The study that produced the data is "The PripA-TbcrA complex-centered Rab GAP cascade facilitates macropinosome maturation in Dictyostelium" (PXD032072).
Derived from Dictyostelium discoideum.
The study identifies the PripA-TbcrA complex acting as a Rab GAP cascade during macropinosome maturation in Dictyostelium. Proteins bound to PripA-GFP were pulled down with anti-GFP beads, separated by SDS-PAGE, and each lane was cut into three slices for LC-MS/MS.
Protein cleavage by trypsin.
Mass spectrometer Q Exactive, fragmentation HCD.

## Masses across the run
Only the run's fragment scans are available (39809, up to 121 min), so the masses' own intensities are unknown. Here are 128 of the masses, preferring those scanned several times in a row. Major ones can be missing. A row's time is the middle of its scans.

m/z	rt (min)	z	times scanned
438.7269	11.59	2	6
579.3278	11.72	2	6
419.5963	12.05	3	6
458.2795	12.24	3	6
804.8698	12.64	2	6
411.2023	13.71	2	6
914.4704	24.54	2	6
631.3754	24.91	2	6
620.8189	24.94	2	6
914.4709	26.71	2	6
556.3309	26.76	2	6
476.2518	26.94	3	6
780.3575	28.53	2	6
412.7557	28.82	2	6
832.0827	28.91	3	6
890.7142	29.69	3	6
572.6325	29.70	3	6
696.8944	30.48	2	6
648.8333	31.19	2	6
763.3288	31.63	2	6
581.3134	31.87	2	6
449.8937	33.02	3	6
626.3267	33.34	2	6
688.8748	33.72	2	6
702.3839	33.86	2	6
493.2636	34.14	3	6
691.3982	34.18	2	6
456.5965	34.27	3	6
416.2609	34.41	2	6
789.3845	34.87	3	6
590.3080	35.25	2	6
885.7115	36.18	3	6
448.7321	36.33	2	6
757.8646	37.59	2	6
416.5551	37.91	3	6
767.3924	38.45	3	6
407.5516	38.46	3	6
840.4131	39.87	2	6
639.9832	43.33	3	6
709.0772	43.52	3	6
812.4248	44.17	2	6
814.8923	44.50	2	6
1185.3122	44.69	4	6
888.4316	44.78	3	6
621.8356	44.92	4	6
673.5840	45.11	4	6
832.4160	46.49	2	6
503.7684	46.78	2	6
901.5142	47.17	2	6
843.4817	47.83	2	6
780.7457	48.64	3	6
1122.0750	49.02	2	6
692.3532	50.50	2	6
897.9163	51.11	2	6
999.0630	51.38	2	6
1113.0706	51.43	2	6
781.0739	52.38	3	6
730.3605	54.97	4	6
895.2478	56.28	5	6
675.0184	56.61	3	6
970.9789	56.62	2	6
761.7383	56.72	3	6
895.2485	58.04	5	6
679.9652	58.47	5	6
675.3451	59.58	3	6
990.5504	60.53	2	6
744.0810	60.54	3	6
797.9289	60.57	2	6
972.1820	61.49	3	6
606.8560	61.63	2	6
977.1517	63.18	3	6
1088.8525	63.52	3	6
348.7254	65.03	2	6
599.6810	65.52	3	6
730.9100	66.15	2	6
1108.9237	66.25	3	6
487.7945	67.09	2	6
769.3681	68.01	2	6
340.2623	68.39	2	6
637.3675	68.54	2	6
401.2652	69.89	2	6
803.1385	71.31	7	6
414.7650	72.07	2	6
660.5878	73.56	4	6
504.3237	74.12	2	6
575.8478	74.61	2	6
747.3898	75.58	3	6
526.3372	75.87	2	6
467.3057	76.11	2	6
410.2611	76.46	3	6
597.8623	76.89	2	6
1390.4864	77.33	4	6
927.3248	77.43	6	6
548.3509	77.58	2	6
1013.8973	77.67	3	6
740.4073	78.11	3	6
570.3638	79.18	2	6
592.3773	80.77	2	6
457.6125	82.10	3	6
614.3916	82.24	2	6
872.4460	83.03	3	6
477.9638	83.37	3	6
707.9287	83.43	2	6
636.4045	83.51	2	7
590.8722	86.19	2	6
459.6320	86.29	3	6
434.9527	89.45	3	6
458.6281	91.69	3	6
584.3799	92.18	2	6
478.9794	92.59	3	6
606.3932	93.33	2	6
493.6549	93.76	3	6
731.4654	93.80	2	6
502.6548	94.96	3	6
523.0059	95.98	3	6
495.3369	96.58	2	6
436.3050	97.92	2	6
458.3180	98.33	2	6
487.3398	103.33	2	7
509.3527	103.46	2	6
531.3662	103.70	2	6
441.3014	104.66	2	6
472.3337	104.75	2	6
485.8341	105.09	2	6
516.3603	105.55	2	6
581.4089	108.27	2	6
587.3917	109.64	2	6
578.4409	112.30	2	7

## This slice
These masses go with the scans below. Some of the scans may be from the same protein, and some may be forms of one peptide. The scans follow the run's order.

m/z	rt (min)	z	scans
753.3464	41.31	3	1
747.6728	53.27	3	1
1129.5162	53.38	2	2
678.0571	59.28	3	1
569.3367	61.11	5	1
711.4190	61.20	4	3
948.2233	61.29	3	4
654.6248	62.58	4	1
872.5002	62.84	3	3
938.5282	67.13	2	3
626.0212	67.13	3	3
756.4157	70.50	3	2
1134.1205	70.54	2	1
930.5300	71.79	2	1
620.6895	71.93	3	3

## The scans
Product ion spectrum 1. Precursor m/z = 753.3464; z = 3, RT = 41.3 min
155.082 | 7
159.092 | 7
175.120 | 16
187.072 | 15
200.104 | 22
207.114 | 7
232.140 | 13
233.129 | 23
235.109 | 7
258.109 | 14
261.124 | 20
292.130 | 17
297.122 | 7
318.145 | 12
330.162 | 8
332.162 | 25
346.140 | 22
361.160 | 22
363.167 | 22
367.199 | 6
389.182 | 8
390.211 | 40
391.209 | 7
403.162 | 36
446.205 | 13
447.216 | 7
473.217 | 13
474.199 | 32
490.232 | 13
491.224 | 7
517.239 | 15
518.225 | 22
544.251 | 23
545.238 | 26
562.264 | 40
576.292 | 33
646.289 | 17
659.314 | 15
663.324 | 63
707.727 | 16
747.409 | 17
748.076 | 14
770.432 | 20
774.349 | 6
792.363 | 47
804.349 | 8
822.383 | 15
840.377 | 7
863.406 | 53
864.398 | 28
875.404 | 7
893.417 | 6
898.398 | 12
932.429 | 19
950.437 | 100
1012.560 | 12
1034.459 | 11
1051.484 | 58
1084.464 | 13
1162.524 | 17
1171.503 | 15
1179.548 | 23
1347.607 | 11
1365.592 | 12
Matches: {"QAYGAAPYAGEQTSAESWGTGR": "99%"}
Protein: Large ribosomal subunit protein uL4 (rpl4, Q54Z69)
Peaks accounted for: 175.12 (y1 +R), 232.14 (y2 +G), 390.21 (y4 +GT), 576.29 (y5 +W), 663.32 (y6 +S), 332.16 (y6++), 792.36 (y7 +E), 863.41 (y8 +A), 1051.48 (y10 +TS), 1179.55 (y11 +Q), 1365.59 (y13 +GE), 200.10 (b2 +QA), 363.17 (b3 +Y), 491.22 (b5 +GA), 562.26 (b6 +A), 659.31 (b7 +P), 822.38 (b8 +Y), 893.42 (b9 +A), 950.44 (b10 +G), 646.29 (y6-NH3), 774.35 (y7-H2O), 1034.46 (y10-NH3), 517.24 (y10-H2O++), 1162.52 (y11-NH3), 1347.61 (y13-H2O), 840.38 (y16-NH3++), 346.14 (b3-NH3), 403.16 (b4-NH3), 473.22 (b5-H2O), 474.20 (b5-NH3), 544.25 (b6-H2O), 545.24 (b6-NH3), 875.40 (b9-H2O), 932.43 (b10-H2O), 187.07 (internal-GE), 207.11 (internal-AY-CO), 233.13 (internal-PY-CO), 235.11 (internal-AY), 258.11 (internal-EQ), 261.12 (internal-PY), 292.13 (internal-AYG), 389.18 (internal-PYAG), 518.23 (internal-PYAGE), 159.09 (imm(W))

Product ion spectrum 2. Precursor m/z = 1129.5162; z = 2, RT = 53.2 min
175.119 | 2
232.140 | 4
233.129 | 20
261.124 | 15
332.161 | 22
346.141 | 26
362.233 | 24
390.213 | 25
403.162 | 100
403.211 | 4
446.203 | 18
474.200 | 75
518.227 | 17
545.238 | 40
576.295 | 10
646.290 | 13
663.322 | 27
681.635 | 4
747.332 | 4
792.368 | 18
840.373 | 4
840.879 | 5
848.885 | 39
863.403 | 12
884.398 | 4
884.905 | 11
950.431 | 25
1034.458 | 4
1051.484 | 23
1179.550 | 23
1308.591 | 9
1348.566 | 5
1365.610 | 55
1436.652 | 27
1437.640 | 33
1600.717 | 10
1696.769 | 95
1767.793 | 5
Same neutral mass as scan 1, in a different charge state, but 12 min later. Recurring here: scan 1's y4, y5, y6, y7, y8, y10, y11 and y13.
Matches: {"QAYGAAPYAGEQTSAESWGTGR": "99%"}
Protein: Large ribosomal subunit protein uL4 (rpl4, Q54Z69)
Peaks accounted for: 175.12 (y1 +R), 232.14 (y2 +G), 390.21 (y4 +GT), 576.30 (y5 +W), 663.32 (y6 +S), 792.37 (y7 +E), 863.40 (y8 +A), 1051.48 (y10 +TS), 1179.55 (y11 +Q), 1365.61 (y13 +GE), 1436.65 (y14 +A), 1696.77 (y16 +PY), 848.89 (y16++), 1767.79 (y17 +A), 884.40 (y17++), 950.43 (b10), 1308.59 (b13 +EQT), 646.29 (y6-NH3), 1034.46 (y10-NH3), 1348.57 (y13-NH3), 840.37 (y16-NH3++), 346.14 (b3-NH3), 403.16 (b4-NH3), 474.20 (b5-NH3), 545.24 (b6-NH3), 233.13 (internal-PY-CO), 261.12 (internal-PY), 332.16 (internal-APY), 518.23 (internal-PYAGE), 840.88 (y16-NH3++ M+1)

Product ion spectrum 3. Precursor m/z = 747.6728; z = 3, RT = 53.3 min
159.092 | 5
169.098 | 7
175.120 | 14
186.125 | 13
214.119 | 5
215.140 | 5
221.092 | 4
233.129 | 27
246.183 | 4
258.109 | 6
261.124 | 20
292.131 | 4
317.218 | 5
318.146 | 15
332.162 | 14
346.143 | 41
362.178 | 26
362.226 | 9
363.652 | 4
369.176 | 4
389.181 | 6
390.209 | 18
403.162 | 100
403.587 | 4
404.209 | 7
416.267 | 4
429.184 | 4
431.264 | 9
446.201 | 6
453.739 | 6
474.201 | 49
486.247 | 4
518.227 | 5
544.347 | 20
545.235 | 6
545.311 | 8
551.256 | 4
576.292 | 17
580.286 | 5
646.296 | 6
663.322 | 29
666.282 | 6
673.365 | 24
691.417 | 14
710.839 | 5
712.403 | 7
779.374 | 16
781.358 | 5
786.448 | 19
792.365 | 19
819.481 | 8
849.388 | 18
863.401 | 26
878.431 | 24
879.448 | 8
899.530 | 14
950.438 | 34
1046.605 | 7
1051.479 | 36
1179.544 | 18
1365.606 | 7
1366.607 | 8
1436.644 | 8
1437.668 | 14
Relative to scan 1, this peptide measures about 17.02 Da lighter. Shared peaks include scan 1's y5, y6, y6++, y7, y8, y10, y11 and y13. Moved by the same mass: that scan's b3 to 346.14, b5 to 474.20, b6 to 545.24.
Matches: {"(pyro)-QAYGAAPYAGEQTSAESWGTGR": "99%"}
Protein: Large ribosomal subunit protein uL4 (rpl4, Q54Z69)
Peaks accounted for: 175.12 (y1 +R), 390.21 (y4 +GTG), 576.29 (y5 +W), 663.32 (y6 +S), 332.16 (y6++), 792.37 (y7 +E), 863.40 (y8 +A), 950.44 (y9 +S), 1051.48 (y10 +T), 1179.54 (y11 +Q), 1365.61 (y13 +GE), 1436.64 (y14 +A), 346.14 (b3 +(pyro)-QAY), 403.16 (b4 +G), 474.20 (b5 +A), 545.24 (b6 +A), 646.30 (y6-NH3), 318.15 (a3), 446.20 (a5), 169.10 (internal-AP), 221.09 (internal-YG), 233.13 (internal-PY-CO), 258.11 (internal-EQ), 261.12 (internal-PY), 292.13 (internal-AYG), 389.18 (internal-PYAG), 518.23 (internal-PYAGE), 159.09 (imm(W)), 1366.61 (y13 M+1)

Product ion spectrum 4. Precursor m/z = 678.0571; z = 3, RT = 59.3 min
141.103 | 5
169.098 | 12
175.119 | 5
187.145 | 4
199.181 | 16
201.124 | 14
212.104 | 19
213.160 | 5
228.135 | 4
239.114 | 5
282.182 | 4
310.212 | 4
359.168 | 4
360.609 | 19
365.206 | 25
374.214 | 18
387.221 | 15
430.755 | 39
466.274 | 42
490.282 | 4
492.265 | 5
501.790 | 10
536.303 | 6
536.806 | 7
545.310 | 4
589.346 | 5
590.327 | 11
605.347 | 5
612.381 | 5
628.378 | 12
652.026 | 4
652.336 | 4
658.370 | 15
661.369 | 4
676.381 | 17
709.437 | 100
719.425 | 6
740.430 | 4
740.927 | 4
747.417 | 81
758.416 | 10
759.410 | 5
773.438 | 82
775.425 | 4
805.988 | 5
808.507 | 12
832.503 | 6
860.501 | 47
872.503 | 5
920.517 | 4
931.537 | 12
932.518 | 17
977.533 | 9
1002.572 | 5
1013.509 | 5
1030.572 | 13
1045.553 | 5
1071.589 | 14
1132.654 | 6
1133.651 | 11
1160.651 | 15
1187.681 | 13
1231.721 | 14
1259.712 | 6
Matches: {"RYAVVSALAASAVPALVM(ox)AR": "99%"}
Protein: Large ribosomal subunit protein uL4 (rpl4, Q54Z69)
Peaks accounted for: 175.12 (y1 +R), 492.27 (y4 +VM(ox)A), 605.35 (y5 +L), 773.44 (y7 +PA), 387.22 (y7++), 872.50 (y8 +V), 1030.57 (y10 +SA), 490.28 (b4), 589.35 (b5 +V), 676.38 (b6 +S), 747.42 (b7 +A), 374.21 (b7++), 860.50 (b8 +L), 430.76 (b8++), 931.54 (b9 +A), 466.27 (b9++), 1002.57 (b10 +A), 501.79 (b10++), 545.31 (b11++ +S), 1160.65 (b12 +A), 1259.71 (b13 +V), 612.38 (y6-CH4SO), 709.44 (y7-CH4SO), 808.51 (y8-CH4SO), 658.37 (b6-H2O), 365.21 (b7-H2O++), 1071.59 (b11-H2O), 536.30 (b11-H2O++), 920.52 (b19-H2O++), 719.43 (a7), 832.50 (a8), 1132.65 (a12), 1231.72 (a13), 141.10 (internal-PA-CO), 169.10 (internal-PA), 213.16 (internal-LV), 282.18 (internal-PAL), 536.81 (b11-H2O++ M+1)

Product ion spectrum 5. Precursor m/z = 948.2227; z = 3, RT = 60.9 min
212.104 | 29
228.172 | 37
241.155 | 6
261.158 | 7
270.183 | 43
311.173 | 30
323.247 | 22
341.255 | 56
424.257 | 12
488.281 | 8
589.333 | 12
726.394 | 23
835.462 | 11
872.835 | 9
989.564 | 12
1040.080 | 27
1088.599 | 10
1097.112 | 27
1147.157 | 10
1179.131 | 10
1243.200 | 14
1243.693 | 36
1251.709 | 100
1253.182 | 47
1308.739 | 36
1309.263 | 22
Matches: {"VKLPNVLTTPIRPDLVNFVHTNLNK": "90%"}
Protein: Large ribosomal subunit protein uL4 (rpl4, Q54Z69)
Peaks accounted for: 261.16 (y2 +NK), 488.28 (y4 +NL), 589.33 (y5 +T), 726.39 (y6 +H), 989.56 (y17++), 1040.08 (y18++ +T), 1251.71 (y22++), 228.17 (b2 +VK), 341.26 (b3 +L), 1243.20 (y22-NH3++), 323.25 (b3-H2O), 212.10 (internal-PN), 311.17 (internal-PNV), 424.26 (internal-LPNV), 1243.69 (y22-NH3++ M+1)

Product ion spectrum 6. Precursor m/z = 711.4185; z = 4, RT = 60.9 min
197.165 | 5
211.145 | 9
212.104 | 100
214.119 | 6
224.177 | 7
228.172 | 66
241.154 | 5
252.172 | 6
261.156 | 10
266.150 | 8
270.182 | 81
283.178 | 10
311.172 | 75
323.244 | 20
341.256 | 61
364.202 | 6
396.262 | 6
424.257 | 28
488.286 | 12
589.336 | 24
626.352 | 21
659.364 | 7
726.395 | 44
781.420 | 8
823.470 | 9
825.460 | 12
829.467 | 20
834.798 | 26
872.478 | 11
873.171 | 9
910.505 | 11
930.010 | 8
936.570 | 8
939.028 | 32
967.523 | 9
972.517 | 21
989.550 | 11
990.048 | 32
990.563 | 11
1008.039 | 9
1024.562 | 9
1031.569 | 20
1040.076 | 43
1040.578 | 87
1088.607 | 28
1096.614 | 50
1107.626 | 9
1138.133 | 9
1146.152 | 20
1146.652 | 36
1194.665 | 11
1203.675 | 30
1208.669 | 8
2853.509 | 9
Same neutral mass as scan 5, at another charge and at about the same time. Recurring here: that scan's b2, b3, y2, y4, y5, y6, y17++ and y18++.
Matches: {"VKLPNVLTTPIRPDLVNFVHTNLNK": "99%"}
Protein: Large ribosomal subunit protein uL4 (rpl4, Q54Z69)
Peaks accounted for: 261.16 (y2 +NK), 488.29 (y4 +NL), 589.34 (y5 +T), 726.40 (y6 +H), 825.46 (y7 +V), 972.52 (y8 +F), 939.03 (y16++), 626.35 (y16+++), 989.55 (y17++ +T), 1040.08 (y18++ +T), 1096.61 (y19++ +L), 1146.15 (y20++ +V), 834.80 (y22+++ +PN), 228.17 (b2 +VK), 341.26 (b3 +L), 930.01 (y16-H2O++), 1031.57 (y18-NH3++), 1194.67 (y21-NH3++), 211.15 (b2-NH3), 323.24 (b3-H2O), 212.10 (internal-PN), 214.12 (internal-NV), 311.17 (internal-PNV), 424.26 (internal-LPNV), 1040.58 (y18++ M+1), 1146.65 (y20++ M+1)

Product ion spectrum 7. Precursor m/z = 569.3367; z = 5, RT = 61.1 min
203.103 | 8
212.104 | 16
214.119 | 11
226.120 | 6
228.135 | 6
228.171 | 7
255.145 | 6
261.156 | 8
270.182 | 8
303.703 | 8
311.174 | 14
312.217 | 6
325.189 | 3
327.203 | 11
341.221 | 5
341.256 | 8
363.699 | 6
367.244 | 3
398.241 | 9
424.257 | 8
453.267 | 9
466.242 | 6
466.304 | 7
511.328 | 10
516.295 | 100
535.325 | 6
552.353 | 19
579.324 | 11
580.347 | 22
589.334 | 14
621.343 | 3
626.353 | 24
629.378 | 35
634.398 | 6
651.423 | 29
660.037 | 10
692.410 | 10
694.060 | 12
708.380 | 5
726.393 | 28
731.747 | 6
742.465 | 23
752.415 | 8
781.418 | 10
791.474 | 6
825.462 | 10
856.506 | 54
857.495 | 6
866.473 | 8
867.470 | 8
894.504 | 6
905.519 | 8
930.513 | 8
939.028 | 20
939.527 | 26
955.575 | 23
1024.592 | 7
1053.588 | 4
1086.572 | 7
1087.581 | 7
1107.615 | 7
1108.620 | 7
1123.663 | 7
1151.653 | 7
Same neutral mass as scan 5, at another charge and at about the same time. The peaks in common include scan 5's b2, b3, y2, y5 and y6.
Matches: {"VKLPNVLTTPIRPDLVNFVHTNLNK": "90%"}
Protein: Large ribosomal subunit protein uL4 (rpl4, Q54Z69)
Peaks accounted for: 261.16 (y2 +NK), 589.33 (y5 +TNL), 726.39 (y6 +H), 363.70 (y6++), 825.46 (y7 +V), 1086.57 (y9 +NF), 939.03 (y16++), 626.35 (y16+++), 660.04 (y17+++ +T), 228.17 (b2 +VK), 341.26 (b3 +L), 552.35 (b5 +PN), 651.42 (b6 +V), 708.38 (y6-H2O), 930.51 (y16-NH3++), 535.33 (b5-NH3), 634.40 (b6-NH3), 311.17 (internal-PNV), 325.19 (internal-LPN), 327.20 (internal-NVL), 367.24 (internal-PIR), 424.26 (internal-LPNV), 466.24 (internal-HTNL), 579.32 (internal-PIRPD), 692.41 (internal-PIRPDL), 939.53 (y16++ M+1), 1087.58 (y9 M+1)

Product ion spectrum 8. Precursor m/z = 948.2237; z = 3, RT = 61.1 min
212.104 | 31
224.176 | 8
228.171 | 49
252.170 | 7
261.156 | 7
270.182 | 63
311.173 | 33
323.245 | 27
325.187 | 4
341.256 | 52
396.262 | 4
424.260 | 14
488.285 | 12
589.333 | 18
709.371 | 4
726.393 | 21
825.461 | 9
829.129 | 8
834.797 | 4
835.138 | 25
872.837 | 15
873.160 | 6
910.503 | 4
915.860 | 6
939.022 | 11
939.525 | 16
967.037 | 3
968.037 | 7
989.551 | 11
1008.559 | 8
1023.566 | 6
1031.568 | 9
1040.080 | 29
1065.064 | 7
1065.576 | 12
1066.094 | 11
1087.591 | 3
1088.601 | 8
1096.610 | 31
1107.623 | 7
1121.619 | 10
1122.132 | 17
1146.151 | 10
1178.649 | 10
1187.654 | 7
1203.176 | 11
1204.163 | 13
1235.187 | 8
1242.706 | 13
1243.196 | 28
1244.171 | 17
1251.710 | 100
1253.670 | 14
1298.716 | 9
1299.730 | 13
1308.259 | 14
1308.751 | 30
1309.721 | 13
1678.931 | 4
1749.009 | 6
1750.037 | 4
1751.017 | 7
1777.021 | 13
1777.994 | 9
The same neutral mass as scan 7, in a different charge state and at about the same time. Recurring here: that scan's b2, b3, y2, y5, y6, y7 and y16++.
Matches: {"VKLPNVLTTPIRPDLVNFVHTNLNK": "99%"}
Protein: Large ribosomal subunit protein uL4 (rpl4, Q54Z69)
Peaks accounted for: 261.16 (y2 +NK), 488.29 (y4 +NL), 589.33 (y5 +T), 726.39 (y6 +H), 825.46 (y7 +V), 1298.72 (y11), 939.02 (y16++), 989.55 (y17++ +T), 1040.08 (y18++ +T), 1096.61 (y19++ +L), 1146.15 (y20++ +V), 1203.18 (y21++ +N), 1251.71 (y22++ +P), 834.80 (y22+++), 228.17 (b2 +VK), 341.26 (b3 +L), 709.37 (y6-NH3), 1031.57 (y18-NH3++), 1242.71 (y22-H2O++), 1243.20 (y22-NH3++), 1299.73 (y23-NH3++), 323.25 (b3-H2O), 212.10 (internal-PN), 311.17 (internal-PNV), 325.19 (internal-LPN), 424.26 (internal-LPNV), 939.53 (y16++ M+1)

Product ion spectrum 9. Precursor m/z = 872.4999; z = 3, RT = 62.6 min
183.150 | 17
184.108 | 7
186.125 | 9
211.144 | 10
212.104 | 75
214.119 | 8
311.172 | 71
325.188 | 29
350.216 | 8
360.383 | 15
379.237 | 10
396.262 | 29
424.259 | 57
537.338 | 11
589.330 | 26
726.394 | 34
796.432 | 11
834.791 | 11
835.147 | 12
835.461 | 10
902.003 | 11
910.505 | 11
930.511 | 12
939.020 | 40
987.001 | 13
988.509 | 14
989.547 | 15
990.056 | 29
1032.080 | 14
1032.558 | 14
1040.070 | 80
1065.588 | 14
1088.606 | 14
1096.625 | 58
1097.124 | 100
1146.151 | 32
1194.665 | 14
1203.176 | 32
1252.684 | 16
Against scan 6, this peptide measures about 227.17 Da lighter. Shared peaks include that scan's y5, y6, y16++, y17++, y18++, y19++ and y20++.
Matches: {"LPNVLTTPIRPDLVNFVHTNLNK": "90%"}
Protein: Large ribosomal subunit protein uL4 (rpl4, Q54Z69)
Peaks accounted for: 589.33 (y5), 726.39 (y6 +H), 939.02 (y16++), 989.55 (y17++ +T), 1040.07 (y18++ +T), 1096.63 (y19++ +L), 1146.15 (y20++ +V), 1203.18 (y21++ +N), 211.14 (b2 +LP), 325.19 (b3 +N), 424.26 (b4 +V), 537.34 (b5 +L), 930.51 (y16-NH3++), 1194.67 (y21-NH3++), 183.15 (a2), 396.26 (a4), 184.11 (internal-PN-CO), 186.13 (internal-NV-CO), 212.10 (internal-PN), 214.12 (internal-NV), 311.17 (internal-PNV), 990.06 (y17++ M+1), 1097.12 (y19++ M+1)

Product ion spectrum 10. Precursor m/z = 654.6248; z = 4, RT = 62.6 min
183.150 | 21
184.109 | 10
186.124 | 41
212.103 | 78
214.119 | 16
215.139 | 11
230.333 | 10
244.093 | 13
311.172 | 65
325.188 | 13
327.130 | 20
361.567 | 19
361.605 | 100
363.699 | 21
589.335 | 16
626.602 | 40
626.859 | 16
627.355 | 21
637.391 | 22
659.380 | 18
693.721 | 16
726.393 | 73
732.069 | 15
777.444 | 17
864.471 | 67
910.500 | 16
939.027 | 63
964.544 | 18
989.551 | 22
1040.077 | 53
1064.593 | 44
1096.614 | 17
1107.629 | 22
The same neutral mass as scan 9, at another charge and at about the same time. Recurring here: scan 9's b3, y5, y6, y16++, y17++, y18++ and y19++.
Matches: {"LPNVLTTPIRPDLVNFVHTNLNK": "90%"}
Protein: Large ribosomal subunit protein uL4 (rpl4, Q54Z69)
Peaks accounted for: 589.34 (y5), 726.39 (y6 +H), 363.70 (y6++), 939.03 (y16++), 989.55 (y17++ +T), 1040.08 (y18++ +T), 693.72 (y18+++), 1096.61 (y19++ +L), 325.19 (b3 +LPN), 659.38 (b12++), 1064.59 (b19++), 183.15 (a2), 311.17 (internal-PNV)

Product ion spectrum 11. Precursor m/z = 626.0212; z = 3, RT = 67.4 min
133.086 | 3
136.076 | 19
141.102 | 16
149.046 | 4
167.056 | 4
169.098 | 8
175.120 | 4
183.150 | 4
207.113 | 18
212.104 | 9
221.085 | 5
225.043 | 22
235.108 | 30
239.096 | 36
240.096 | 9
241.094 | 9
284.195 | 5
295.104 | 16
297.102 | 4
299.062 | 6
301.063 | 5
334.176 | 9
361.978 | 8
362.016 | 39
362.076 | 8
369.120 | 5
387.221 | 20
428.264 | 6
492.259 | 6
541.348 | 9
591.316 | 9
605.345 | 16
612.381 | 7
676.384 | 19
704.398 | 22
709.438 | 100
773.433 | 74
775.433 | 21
Relative to scan 4, this peptide measures about 156.11 Da lighter. The peaks in common include scan 4's y1, y4, y5, y7 and y7++. Moved by the same mass: scan 4's b4 to 334.18 (b3 here), b7 to 591.32 (b6 here), b8 to 704.40 (b7 here), b9 to 775.43 (b8 here).
Matches: {"YAVVSALAASAVPALVM(ox)AR": "99%"}
Protein: Large ribosomal subunit protein uL4 (rpl4, Q54Z69)
Peaks accounted for: 175.12 (y1 +R), 492.26 (y4 +VM(ox)A), 605.35 (y5 +L), 676.38 (y6 +A), 773.43 (y7 +P), 387.22 (y7++), 235.11 (b2 +YA), 334.18 (b3 +V), 591.32 (b6 +VSA), 704.40 (b7 +L), 775.43 (b8 +A), 428.26 (y4-CH4SO), 541.35 (y5-CH4SO), 612.38 (y6-CH4SO), 709.44 (y7-CH4SO), 207.11 (a2), 141.10 (internal-PA-CO), 169.10 (internal-PA), 284.20 (internal-ALV), 136.08 (imm(Y))

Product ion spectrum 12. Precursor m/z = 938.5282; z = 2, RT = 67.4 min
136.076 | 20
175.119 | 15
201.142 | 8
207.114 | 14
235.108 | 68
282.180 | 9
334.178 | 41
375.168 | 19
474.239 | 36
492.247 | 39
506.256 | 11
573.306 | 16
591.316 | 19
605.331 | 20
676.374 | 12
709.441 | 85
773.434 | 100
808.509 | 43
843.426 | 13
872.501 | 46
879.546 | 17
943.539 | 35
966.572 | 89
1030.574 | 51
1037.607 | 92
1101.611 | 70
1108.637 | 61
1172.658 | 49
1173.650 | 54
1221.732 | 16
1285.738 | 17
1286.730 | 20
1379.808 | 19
Same neutral mass as scan 11, at another charge and at about the same time. Recurring here: that scan's b2, b3, b6, y1, y6 and y7.
Matches: {"YAVVSALAASAVPALVM(ox)AR": "99%"}
Protein: Large ribosomal subunit protein uL4 (rpl4, Q54Z69)
Peaks accounted for: 175.12 (y1 +R), 676.37 (y6), 773.43 (y7 +P), 872.50 (y8 +V), 943.54 (y9 +A), 1030.57 (y10 +S), 1101.61 (y11 +A), 1172.66 (y12 +A), 1285.74 (y13 +L), 235.11 (b2 +YA), 334.18 (b3 +V), 591.32 (b6 +VSA), 709.44 (y7-CH4SO), 808.51 (y8-CH4SO), 879.55 (y9-CH4SO), 966.57 (y10-CH4SO), 1037.61 (y11-CH4SO), 1221.73 (y13-CH4SO), 1379.81 (y15-CH4SO), 573.31 (b6-H2O), 207.11 (a2), 282.18 (internal-PAL), 136.08 (imm(Y))

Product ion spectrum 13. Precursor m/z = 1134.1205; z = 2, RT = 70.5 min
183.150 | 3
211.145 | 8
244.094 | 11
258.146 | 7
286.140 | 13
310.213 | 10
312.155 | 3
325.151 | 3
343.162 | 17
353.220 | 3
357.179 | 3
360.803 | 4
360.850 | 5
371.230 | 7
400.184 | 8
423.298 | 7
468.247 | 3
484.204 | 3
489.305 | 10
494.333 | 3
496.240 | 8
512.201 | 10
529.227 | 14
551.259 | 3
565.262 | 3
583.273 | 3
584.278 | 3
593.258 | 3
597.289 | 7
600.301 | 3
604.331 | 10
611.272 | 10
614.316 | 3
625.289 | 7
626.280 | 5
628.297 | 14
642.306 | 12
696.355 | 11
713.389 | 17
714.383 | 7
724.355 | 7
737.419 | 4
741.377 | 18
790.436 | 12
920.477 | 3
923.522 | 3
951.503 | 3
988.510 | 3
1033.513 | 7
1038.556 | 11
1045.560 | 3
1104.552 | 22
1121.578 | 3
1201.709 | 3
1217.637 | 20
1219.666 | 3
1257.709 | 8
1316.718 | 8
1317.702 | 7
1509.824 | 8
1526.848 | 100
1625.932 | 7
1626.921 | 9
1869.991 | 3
Matches: {"IN(deam)GINEVPLVIANESVDTLQK": "98%"}
Protein: Large ribosomal subunit protein uL4 (rpl4, Q54Z69)
Peaks accounted for: 489.31 (y4), 604.33 (y5 +D), 790.44 (y7 +SV), 1033.51 (y9 +NE), 1104.55 (y10 +A), 1217.64 (y11 +I), 1316.72 (y12 +V), 1526.85 (y14 +PL), 1625.93 (y15 +V), 286.14 (b3 +IN(deam)G), 642.31 (b6 +INE), 741.38 (b7 +V), 951.50 (b9 +PL), 371.23 (y3-NH3), 1509.82 (y14-NH3), 496.24 (b5-NH3), 625.29 (b6-NH3), 724.36 (b7-NH3), 258.15 (a3), 614.32 (a6), 713.39 (a7), 923.52 (a9), 183.15 (internal-PL-CO), 211.15 (internal-PL), 244.09 (internal-NE), 310.21 (internal-VPL), 325.15 (internal-NEV-H2O), 343.16 (internal-NEV), 357.18 (internal-INE), 400.18 (internal-N(deam)GIN), 423.30 (internal-PLVI), 494.33 (internal-PLVIA)

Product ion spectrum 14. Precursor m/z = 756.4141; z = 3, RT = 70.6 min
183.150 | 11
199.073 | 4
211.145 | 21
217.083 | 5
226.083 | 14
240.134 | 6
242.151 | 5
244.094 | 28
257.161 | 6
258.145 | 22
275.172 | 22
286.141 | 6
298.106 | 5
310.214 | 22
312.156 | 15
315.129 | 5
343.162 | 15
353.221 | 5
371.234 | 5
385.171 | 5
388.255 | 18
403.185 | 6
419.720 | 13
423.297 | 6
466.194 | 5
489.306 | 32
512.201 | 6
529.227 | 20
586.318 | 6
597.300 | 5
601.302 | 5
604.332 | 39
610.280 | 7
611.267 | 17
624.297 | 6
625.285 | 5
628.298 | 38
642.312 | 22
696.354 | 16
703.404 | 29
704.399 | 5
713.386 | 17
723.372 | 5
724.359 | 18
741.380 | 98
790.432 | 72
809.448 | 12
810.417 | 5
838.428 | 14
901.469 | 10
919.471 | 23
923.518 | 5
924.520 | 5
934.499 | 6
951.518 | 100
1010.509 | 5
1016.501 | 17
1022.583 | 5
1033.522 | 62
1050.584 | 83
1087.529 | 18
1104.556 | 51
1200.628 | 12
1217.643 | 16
Same neutral mass as scan 13, in a different charge state and at about the same time. The peaks in common include scan 13's b7, b9, y4, y5, y7, y9, y10 and y11.
Matches: {"IN(deam)GINEVPLVIANESVDTLQK": "95%"}
Protein: Large ribosomal subunit protein uL4 (rpl4, Q54Z69)
Peaks accounted for: 275.17 (y2 +QK), 388.26 (y3 +L), 489.31 (y4 +T), 604.33 (y5 +D), 703.40 (y6 +V), 790.43 (y7 +S), 919.47 (y8 +E), 1033.52 (y9 +N), 1104.56 (y10 +A), 1217.64 (y11 +I), 286.14 (b3 +IN(deam)G), 642.31 (b6 +INE), 741.38 (b7 +V), 838.43 (b8 +P), 951.52 (b9 +L), 1050.58 (b10 +V), 257.16 (y2-H2O), 371.23 (y3-NH3), 586.32 (y5-H2O), 901.47 (y8-H2O), 1016.50 (y9-NH3), 1087.53 (y10-NH3), 624.30 (b6-H2O), 625.29 (b6-NH3), 723.37 (b7-H2O), 724.36 (b7-NH3), 934.50 (b9-NH3), 258.15 (a3), 713.39 (a7), 923.52 (a9), 183.15 (internal-PL-CO), 199.07 (internal-ES-H2O), 211.15 (internal-PL), 217.08 (internal-ES), 226.08 (internal-NE-H2O), 242.15 (internal-LQ), 244.09 (internal-NE), 310.21 (internal-VPL), 315.13 (internal-ANE), 343.16 (internal-NEV), 403.19 (internal-SVDT), 423.30 (internal-PLVI), 924.52 (a9 M+1)

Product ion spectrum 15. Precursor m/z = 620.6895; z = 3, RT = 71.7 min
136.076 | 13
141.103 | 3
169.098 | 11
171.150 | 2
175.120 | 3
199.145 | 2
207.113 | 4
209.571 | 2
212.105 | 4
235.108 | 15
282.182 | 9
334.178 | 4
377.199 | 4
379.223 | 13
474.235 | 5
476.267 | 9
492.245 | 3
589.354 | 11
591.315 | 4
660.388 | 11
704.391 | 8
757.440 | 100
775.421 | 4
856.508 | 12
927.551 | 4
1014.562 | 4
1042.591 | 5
Against scan 11, this peptide measures about 16.00 Da lighter. The peaks in common include scan 11's b2, b3, b6, b7 and y1. Moved by the same mass, divided by the ion's charge: that scan's y4 to 476.27, y5 to 589.35, y6 to 660.39, y7 to 757.44, y7++ to 379.22.
Matches: {"YAVVSALAASAVPALVMAR": "99%"}
Protein: Large ribosomal subunit protein uL4 (rpl4, Q54Z69)
Peaks accounted for: 175.12 (y1 +R), 377.20 (y3 +MA), 476.27 (y4 +V), 589.35 (y5 +L), 660.39 (y6 +A), 757.44 (y7 +P), 379.22 (y7++), 856.51 (y8 +V), 927.55 (y9 +A), 235.11 (b2 +YA), 334.18 (b3 +V), 591.32 (b6 +VSA), 704.39 (b7 +L), 207.11 (a2), 141.10 (internal-PA-CO), 169.10 (internal-PA), 171.15 (internal-VV-CO), 199.15 (internal-VV), 282.18 (internal-PAL), 136.08 (imm(Y))

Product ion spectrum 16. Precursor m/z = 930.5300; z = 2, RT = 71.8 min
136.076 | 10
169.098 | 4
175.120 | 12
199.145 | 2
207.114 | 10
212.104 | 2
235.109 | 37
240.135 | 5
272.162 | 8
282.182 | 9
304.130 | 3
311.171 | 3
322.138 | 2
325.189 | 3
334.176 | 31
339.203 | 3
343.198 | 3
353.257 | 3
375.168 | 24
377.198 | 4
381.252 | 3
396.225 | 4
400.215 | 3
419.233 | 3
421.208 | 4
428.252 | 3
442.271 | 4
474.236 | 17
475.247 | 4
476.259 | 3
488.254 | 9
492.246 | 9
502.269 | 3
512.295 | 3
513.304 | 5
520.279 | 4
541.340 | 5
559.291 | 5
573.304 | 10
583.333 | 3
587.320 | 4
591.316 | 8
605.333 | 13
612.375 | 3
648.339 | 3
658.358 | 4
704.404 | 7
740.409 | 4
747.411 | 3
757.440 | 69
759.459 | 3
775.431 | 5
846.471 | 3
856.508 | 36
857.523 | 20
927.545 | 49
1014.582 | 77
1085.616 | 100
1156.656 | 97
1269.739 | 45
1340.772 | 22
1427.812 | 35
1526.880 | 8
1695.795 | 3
The same neutral mass as scan 15, in a different charge state and at about the same time. Shared peaks include that scan's b6, b7, y1, y3, y4, y7, y8 and y9.
Matches: {"YAVVSALAASAVPALVMAR": "99%"}
Protein: Large ribosomal subunit protein uL4 (rpl4, Q54Z69)
Peaks accounted for: 175.12 (y1 +R), 377.20 (y3 +MA), 476.26 (y4 +V), 757.44 (y7 +PAL), 856.51 (y8 +V), 927.55 (y9 +A), 1014.58 (y10 +S), 1085.62 (y11 +A), 1156.66 (y12 +A), 1269.74 (y13 +L), 1340.77 (y14 +A), 1427.81 (y15 +S), 1526.88 (y16 +V), 235.11 (b2 +YA), 334.18 (b3 +V), 520.28 (b5 +VS), 591.32 (b6 +A), 704.40 (b7 +L), 775.43 (b8 +A), 846.47 (b9 +A), 740.41 (y7-NH3), 502.27 (b5-H2O), 573.30 (b6-H2O), 207.11 (a2), 169.10 (internal-PA), 199.15 (internal-VV), 272.16 (internal-SAL), 282.18 (internal-PAL), 339.20 (internal-AVPA), 343.20 (internal-SALA), 381.25 (internal-VPAL), 512.30 (internal-PALVM), 583.33 (internal-PALVMA), 136.08 (imm(Y))

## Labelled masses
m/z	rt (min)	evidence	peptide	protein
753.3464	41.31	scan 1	QAYGAAPYAGEQTSAESWGTGR	rpl4
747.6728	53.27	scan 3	(pyro)-QAYGAAPYAGEQTSAESWGTGR	rpl4
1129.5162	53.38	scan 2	QAYGAAPYAGEQTSAESWGTGR	rpl4
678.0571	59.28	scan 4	RYAVVSALAASAVPALVM(ox)AR	rpl4
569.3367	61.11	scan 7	VKLPNVLTTPIRPDLVNFVHTNLNK	rpl4
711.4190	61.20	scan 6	VKLPNVLTTPIRPDLVNFVHTNLNK	rpl4
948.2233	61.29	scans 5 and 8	VKLPNVLTTPIRPDLVNFVHTNLNK	rpl4
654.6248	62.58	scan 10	LPNVLTTPIRPDLVNFVHTNLNK	rpl4
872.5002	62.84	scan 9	LPNVLTTPIRPDLVNFVHTNLNK	rpl4
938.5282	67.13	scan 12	YAVVSALAASAVPALVM(ox)AR	rpl4
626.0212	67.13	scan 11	YAVVSALAASAVPALVM(ox)AR	rpl4
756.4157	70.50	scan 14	IN(deam)GINEVPLVIANESVDTLQK	rpl4
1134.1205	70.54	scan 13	IN(deam)GINEVPLVIANESVDTLQK	rpl4
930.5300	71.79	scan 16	YAVVSALAASAVPALVMAR	rpl4
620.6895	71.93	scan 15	YAVVSALAASAVPALVMAR	rpl4

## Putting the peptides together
- Scans 1, 2, 3, 4, 5, 6, 7, 8, 9, 10, 11, 12, 13, 14, 15 and 16: 6 peptides of Large ribosomal subunit protein uL4 (rpl4, Q54Z69). These scans cover residues 20-44, 48-69, 119-138 and 142-162 of its 369 residues.